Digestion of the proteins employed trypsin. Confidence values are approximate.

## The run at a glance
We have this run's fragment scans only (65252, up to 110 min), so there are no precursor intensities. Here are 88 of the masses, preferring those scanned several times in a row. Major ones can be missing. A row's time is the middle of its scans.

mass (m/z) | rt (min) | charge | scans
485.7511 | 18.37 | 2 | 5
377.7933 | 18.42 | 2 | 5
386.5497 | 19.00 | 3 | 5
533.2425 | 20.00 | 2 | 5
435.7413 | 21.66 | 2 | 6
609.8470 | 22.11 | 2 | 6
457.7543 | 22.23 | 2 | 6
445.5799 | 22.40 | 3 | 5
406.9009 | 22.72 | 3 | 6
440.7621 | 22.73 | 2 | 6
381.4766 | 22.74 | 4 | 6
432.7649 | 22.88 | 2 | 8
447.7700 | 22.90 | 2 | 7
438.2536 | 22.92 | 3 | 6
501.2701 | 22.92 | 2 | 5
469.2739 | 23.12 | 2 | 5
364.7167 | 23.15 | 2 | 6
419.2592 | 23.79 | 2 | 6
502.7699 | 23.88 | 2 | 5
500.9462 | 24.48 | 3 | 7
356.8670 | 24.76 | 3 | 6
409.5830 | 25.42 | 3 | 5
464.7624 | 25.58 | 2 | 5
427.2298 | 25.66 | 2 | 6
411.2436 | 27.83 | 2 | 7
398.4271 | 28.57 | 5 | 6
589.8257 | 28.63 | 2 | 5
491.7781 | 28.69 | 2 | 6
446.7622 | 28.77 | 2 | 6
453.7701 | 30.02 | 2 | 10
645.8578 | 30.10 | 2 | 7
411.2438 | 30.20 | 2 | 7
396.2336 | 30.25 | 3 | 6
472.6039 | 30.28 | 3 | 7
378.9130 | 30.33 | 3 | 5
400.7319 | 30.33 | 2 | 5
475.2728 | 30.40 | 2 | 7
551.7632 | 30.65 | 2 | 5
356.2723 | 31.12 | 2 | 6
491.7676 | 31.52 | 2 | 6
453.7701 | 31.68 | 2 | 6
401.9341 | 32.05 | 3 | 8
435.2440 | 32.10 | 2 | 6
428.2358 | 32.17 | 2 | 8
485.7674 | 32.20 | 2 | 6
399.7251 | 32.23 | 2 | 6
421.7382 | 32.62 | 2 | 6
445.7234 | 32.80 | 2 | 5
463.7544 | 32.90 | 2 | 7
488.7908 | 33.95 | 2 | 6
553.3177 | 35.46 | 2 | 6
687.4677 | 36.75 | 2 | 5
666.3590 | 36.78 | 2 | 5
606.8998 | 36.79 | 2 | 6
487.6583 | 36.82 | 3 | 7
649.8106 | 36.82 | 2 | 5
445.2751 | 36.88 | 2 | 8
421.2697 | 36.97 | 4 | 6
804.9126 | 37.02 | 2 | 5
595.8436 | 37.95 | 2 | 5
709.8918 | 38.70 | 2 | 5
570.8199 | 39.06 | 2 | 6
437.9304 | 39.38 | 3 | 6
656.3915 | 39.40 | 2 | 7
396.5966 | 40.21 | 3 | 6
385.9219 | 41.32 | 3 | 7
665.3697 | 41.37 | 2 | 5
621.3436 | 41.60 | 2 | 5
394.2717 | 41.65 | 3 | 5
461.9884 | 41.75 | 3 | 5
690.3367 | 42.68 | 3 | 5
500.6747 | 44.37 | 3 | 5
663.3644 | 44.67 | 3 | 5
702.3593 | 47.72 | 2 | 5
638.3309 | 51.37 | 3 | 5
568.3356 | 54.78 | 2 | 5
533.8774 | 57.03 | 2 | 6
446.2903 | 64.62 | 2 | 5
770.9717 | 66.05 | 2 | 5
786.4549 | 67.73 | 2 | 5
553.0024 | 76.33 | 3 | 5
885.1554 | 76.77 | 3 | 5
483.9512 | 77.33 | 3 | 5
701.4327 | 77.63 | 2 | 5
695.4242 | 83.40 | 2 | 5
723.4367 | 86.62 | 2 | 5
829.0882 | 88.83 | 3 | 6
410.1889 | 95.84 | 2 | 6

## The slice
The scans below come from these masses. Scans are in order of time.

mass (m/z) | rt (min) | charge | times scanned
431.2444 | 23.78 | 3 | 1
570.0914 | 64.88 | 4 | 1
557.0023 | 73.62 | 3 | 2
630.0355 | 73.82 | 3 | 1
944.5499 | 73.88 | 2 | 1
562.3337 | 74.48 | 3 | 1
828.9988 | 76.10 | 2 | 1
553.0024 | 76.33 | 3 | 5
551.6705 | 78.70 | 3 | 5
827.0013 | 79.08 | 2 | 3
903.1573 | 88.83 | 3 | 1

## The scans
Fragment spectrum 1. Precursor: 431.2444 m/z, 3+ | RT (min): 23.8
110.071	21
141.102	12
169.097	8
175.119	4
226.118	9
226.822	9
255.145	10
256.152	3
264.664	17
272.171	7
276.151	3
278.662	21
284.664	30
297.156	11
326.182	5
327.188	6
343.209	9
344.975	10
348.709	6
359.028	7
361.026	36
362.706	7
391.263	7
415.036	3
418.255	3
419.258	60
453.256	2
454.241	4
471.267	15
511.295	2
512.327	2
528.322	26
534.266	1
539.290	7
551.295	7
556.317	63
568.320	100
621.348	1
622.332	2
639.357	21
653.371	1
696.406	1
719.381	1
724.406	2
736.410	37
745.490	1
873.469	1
Ion assignments:
110.071 immonium H
141.102 internal PA-CO
169.097 internal PA
175.119 y(1)
226.118 internal PQ
255.145 y(2)-NH3
272.171 y(2)
276.151 y(5)-NH3++
278.662 b(2)++
284.664 y(5)++
297.156 internal APQ
326.182 y(3)-NH3
327.188 b(3)++
343.209 y(3)
362.706 b(4)++
391.263 a(1)
419.258 b(1)
453.256 y(4)-H2O
454.241 y(4)-NH3
471.267 y(4)
528.322 a(2)
539.290 b(2)-NH3
551.295 y(5)-NH3
556.317 b(2)
568.320 y(5)
622.332 y(6)-NH3
639.357 y(6)
653.371 b(3)
719.381 y(7)-NH3
724.406 b(4)
736.410 y(7)
873.469 y(8)
Best hit: [+304.2071]-NHPAPQAPR
Certainty: near certain
Close rivals: nothing close

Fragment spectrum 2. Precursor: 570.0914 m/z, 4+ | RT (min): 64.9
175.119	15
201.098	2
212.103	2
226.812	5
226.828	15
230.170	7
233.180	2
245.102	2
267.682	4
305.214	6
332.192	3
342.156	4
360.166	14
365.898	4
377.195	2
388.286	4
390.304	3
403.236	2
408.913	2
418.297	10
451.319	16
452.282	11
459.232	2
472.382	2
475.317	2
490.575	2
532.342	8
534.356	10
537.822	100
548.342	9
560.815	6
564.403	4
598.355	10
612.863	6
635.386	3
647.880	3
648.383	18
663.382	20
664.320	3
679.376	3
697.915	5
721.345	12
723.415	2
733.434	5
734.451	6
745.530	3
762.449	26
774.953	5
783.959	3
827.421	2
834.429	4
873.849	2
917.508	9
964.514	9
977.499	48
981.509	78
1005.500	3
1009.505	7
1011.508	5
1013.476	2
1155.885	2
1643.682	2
Ion assignments:
305.214 cleaved tag
451.319 y(1)
452.282 b(1)
534.356 y(2)-CH4SO
548.342 b(4)++
598.355 y(2)
612.863 b(5)++
635.386 a(3)
648.383 b(6)++
663.382 b(3)
697.915 b(7)++
733.434 b(8)++
774.953 b(9)-H2O++
783.959 b(9)++
Best hit: [+304.2071]-FPNK[+304.2071]EAVATIM[+15.9949]K[+304.2071]
Certainty: near certain
Close rivals: nothing close
Probably mixed in: [+304.2071]-LGGM[+15.9949]VWR/2 at m/z 569.82, with y(1) 175.119, b(2) 475.317, b(3) 532.342, y(5) 664.320, b(4) 679.376, y(6) 721.345

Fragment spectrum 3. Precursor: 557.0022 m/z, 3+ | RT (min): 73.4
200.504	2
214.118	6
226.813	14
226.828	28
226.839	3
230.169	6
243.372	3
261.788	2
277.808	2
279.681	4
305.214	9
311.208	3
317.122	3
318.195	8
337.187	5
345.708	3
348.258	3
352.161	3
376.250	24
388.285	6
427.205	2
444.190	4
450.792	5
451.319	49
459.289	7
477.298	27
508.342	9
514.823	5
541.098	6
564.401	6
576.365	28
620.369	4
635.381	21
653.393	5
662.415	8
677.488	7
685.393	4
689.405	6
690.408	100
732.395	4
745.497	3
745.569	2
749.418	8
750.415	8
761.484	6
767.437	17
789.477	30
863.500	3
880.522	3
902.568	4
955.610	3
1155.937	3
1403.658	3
Ion assignments:
214.118 internal VN
305.214 cleaved tag
317.122 internal NW[+15.9949]
348.258 a(1)
376.250 b(1)
451.319 y(1)
459.289 b(2)-H2O
477.298 b(2)
576.365 b(3)
635.381 y(2)-H2O
653.393 y(2)
662.415 a(4)
690.408 b(4)
750.415 y(3)-NH3
761.484 a(5)
767.437 y(3)
789.477 b(5)
863.500 y(4)-NH3
880.522 y(4)
902.568 b(6)
Best hit: [+304.2071]-ATVNVLNW[+15.9949]K[+304.2071]
Certainty: very likely
Close rivals: nothing close

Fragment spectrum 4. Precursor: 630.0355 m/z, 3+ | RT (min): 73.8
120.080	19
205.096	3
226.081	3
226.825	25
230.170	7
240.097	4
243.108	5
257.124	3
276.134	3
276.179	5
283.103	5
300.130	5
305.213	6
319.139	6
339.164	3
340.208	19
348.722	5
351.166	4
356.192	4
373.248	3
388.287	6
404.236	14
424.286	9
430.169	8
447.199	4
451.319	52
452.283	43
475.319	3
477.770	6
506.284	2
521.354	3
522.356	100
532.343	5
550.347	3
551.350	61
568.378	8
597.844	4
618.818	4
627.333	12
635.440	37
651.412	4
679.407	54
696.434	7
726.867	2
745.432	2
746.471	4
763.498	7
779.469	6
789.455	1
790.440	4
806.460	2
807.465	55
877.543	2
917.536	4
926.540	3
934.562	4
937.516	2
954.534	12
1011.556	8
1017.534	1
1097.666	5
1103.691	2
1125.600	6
Ion assignments:
120.080 immonium F
205.096 internal FG
243.108 internal NQ
257.124 internal QQ
276.134 internal QF
300.130 internal GNQ
305.213 cleaved tag
319.139 internal FGN
356.192 internal VQQ
424.286 a(1)
447.199 internal QFGN
451.319 y(1)
452.283 b(1)
522.356 y(2)
551.350 b(2)
635.440 y(3)
651.412 a(3)
679.407 b(3)
746.471 y(4)-NH3
763.498 y(4)
779.469 a(4)
789.455 b(4)-H2O
790.440 b(4)-NH3
807.465 b(4)
877.543 y(5)
917.536 y(6)-NH3
926.540 a(5)
934.562 y(6)
937.516 b(5)-NH3
954.534 b(5)
1011.556 b(6)
1125.600 b(7)
Best hit: [+304.2071]-FVQQFGNQLAK[+304.2071]
Certainty: near certain
Close rivals: nothing close

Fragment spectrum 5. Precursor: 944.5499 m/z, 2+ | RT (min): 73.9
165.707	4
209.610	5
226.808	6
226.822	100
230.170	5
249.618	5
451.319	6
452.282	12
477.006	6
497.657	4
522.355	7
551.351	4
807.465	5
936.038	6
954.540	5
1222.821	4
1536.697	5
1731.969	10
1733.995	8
Same neutral mass as scan 4, at another charge and at about the same time. Shared peaks include scan 4's b(1), b(2), b(4), b(5), y(1) and y(2).
Ion assignments:
451.319 y(1)
452.282 b(1)
522.355 y(2)
551.351 b(2)
807.465 b(4)
936.038 precursor-NH3++
954.540 b(5)
Best hit: [+304.2071]-FVQQFGNQLAK[+304.2071]
Certainty: near certain
Close rivals: nothing close

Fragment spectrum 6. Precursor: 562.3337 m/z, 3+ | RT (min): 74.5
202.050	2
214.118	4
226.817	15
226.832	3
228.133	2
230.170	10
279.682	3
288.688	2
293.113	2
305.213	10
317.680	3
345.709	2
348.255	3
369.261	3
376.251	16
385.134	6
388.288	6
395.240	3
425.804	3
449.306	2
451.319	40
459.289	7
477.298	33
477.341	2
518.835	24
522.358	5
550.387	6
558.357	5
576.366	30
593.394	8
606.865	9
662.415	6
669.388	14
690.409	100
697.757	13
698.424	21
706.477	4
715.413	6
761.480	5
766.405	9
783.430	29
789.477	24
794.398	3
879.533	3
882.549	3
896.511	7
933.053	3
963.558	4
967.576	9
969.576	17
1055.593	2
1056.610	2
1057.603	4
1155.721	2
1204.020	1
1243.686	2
Compared with scan 3, this peptide measures about 15.99 Da heavier. Shared peaks include that scan's b(1), b(2), b(3), b(4), b(5) and y(1). Shifted by that mass: that scan's y(2) to 669.388, y(3) to 783.430, y(4) to 896.511.
Ion assignments:
214.118 internal VN
228.133 internal LN
305.213 cleaved tag
348.255 a(1)
376.251 b(1)
449.306 a(2)
451.319 y(1)
459.289 b(2)-H2O
477.298 b(2)
558.357 b(3)-H2O
576.366 b(3)
662.415 a(4)
669.388 y(2)
690.409 b(4)
761.480 a(5)
766.405 y(3)-NH3
783.430 y(3)
789.477 b(5)
896.511 y(4)
Best hit: [+304.2071]-ATVNVLNW[+31.9898]K[+304.2071]
Certainty: very likely
Close rivals: nothing close

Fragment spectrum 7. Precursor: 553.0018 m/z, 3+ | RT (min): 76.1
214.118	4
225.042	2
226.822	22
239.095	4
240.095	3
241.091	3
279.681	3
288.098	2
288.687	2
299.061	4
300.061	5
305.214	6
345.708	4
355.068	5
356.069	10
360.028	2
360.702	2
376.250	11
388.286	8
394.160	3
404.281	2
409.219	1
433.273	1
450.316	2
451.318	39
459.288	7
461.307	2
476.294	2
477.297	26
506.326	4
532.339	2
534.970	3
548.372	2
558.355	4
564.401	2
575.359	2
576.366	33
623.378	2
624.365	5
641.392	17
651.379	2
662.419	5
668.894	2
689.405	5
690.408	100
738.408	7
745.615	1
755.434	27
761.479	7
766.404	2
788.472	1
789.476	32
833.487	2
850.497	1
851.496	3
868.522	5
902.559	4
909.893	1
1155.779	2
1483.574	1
Relative to scan 3, the neutral mass is about 12.00 Da lighter. The peaks in common include scan 3's b(1), b(2), b(3), b(4), b(5), b(6) and y(1). Moved by the same mass: scan 3's y(2) to 641.392, y(3) to 755.434, y(4) to 868.522.
Ion assignments:
214.118 internal VN
305.214 cleaved tag
376.250 b(1)
451.318 y(1)
459.288 b(2)-H2O
477.297 b(2)
548.372 a(3)
558.355 b(3)-H2O
576.366 b(3)
623.378 y(2)-H2O
624.365 y(2)-NH3
641.392 y(2)
690.408 b(4)
738.408 y(3)-NH3
755.434 y(3)
761.479 a(5)
789.476 b(5)
851.496 y(4)-NH3
868.522 y(4)
902.559 b(6)
Best hit: [+304.2071]-ATVNVLNW[+3.9949]K[+304.2071]
Certainty: very likely
Close rivals: nothing close

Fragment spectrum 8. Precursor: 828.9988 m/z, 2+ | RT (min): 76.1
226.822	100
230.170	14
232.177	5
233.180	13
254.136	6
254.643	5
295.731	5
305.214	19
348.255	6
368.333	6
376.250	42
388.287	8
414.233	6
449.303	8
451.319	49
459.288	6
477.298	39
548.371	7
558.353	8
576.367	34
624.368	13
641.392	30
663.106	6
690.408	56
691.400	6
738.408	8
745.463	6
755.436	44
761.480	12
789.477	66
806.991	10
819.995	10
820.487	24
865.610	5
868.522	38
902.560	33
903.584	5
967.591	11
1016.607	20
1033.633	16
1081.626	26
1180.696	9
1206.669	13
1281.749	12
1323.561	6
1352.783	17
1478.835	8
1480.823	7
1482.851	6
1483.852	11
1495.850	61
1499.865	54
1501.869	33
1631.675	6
The same neutral mass as scan 7, at another charge and at about the same time. Recurring here: that scan's b(3), b(4), b(5), b(6), y(1), y(2), y(3) and y(4).
Ion assignments:
305.214 cleaved tag
348.255 a(1)
376.250 b(1)
414.233 internal TVNV
449.303 a(2)
451.319 y(1)
459.288 b(2)-H2O
477.298 b(2)
548.371 a(3)
558.353 b(3)-H2O
576.367 b(3)
624.368 y(2)-NH3
641.392 y(2)
690.408 b(4)
738.408 y(3)-NH3
755.436 y(3)
761.480 a(5)
789.477 b(5)
819.995 precursor-H2O++
820.487 precursor-NH3++
868.522 y(4)
902.560 b(6)
967.591 y(5)
1016.607 b(7)
1081.626 y(6)
1180.696 y(7)
1206.669 b(8)
1281.749 y(8)
Best hit: [+304.2071]-ATVNVLNW[+3.9949]K[+304.2071]
Certainty: very likely
Close rivals: nothing close

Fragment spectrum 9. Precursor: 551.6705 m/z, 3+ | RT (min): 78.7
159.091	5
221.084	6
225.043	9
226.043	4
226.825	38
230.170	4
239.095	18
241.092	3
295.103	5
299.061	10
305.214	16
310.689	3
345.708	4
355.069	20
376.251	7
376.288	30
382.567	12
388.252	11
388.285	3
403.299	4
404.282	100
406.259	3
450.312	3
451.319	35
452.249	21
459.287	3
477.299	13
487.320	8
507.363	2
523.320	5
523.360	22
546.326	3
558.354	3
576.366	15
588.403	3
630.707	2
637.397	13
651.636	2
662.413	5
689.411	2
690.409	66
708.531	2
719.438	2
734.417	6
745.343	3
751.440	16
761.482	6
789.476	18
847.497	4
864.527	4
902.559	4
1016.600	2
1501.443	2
Compared with scan 8, the neutral mass is about 3.99 Da lighter. Recurring here: scan 8's b(1), b(2), b(3), b(4), b(5), b(6), b(7) and y(1). Moved by the same mass: that scan's y(2) to 637.397, y(3) to 751.440, y(4) to 864.527.
Ion assignments:
159.091 immonium W
305.214 cleaved tag
310.689 y(2)-NH3++
376.251 b(1)
451.319 y(1)
459.287 b(2)-H2O
477.299 b(2)
558.354 b(3)-H2O
576.366 b(3)
637.397 y(2)
662.413 a(4)
690.409 b(4)
734.417 y(3)-NH3
751.440 y(3)
761.482 a(5)
789.476 b(5)
847.497 y(4)-NH3
864.527 y(4)
902.559 b(6)
1016.600 b(7)
Best hit: [+304.2071]-ATVNVLNWK[+304.2071]
Certainty: near certain
Close rivals: nothing close

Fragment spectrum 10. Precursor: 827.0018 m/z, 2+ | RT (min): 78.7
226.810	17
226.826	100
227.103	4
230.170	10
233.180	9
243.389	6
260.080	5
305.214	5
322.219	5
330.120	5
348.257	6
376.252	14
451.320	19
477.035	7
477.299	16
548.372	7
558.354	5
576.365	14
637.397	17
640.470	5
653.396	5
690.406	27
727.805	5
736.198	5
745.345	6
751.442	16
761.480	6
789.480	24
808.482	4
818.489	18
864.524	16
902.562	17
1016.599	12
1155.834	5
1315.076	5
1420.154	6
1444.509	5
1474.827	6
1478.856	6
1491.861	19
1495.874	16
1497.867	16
Same neutral mass as scan 9, at another charge and at about the same time. Recurring here: that scan's b(4), b(5), b(6), b(7), y(1), y(2), y(3) and y(4).
Ion assignments:
305.214 cleaved tag
348.257 a(1)
376.252 b(1)
451.320 y(1)
477.299 b(2)
548.372 a(3)
558.354 b(3)-H2O
576.365 b(3)
637.397 y(2)
690.406 b(4)
751.442 y(3)
761.480 a(5)
789.480 b(5)
818.489 precursor-NH3++
864.524 y(4)
902.562 b(6)
1016.599 b(7)
Best hit: [+304.2071]-ATVNVLNWK[+304.2071]
Certainty: near certain
Close rivals: nothing close

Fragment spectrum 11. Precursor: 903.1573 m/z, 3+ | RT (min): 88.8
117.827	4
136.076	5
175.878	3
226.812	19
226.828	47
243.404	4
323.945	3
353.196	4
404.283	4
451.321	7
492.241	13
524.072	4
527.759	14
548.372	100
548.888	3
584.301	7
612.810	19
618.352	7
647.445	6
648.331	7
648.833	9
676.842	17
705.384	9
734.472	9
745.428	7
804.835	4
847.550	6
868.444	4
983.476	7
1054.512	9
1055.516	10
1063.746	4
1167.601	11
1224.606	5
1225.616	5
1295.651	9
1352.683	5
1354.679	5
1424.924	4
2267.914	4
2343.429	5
Ion assignments:
136.076 immonium Y
451.321 y(1)
548.372 y(2)
618.352 b(4)
647.445 y(3)
705.384 b(5)
734.472 y(4)
847.550 y(5)
868.444 b(6)
983.476 b(7)
1054.512 b(8)
1055.516 b(8) iso1
1167.601 b(9)
1224.606 b(10)
1225.616 b(10) iso1
1295.651 b(11)
1352.683 b(12)
Best hit: [+304.2071]-AGQGSYDALGAGMYTLLSVPK[+304.2071]
Certainty: near certain
Close rivals: nothing close

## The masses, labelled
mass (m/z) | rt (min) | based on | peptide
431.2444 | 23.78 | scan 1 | [+304.2071]-NHPAPQAPR
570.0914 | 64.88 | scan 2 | [+304.2071]-FPNK[+304.2071]EAVATIM[+15.9949]K[+304.2071]
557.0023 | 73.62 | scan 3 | [+304.2071]-ATVNVLNW[+15.9949]K[+304.2071]
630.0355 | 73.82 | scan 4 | [+304.2071]-FVQQFGNQLAK[+304.2071]
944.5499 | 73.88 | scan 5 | [+304.2071]-FVQQFGNQLAK[+304.2071]
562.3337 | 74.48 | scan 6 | [+304.2071]-ATVNVLNW[+31.9898]K[+304.2071]
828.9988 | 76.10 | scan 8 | [+304.2071]-ATVNVLNW[+3.9949]K[+304.2071]
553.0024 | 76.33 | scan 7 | [+304.2071]-ATVNVLNW[+3.9949]K[+304.2071]
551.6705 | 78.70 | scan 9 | [+304.2071]-ATVNVLNWK[+304.2071]
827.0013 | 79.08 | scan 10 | [+304.2071]-ATVNVLNWK[+304.2071]
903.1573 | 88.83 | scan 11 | [+304.2071]-AGQGSYDALGAGMYTLLSVPK[+304.2071]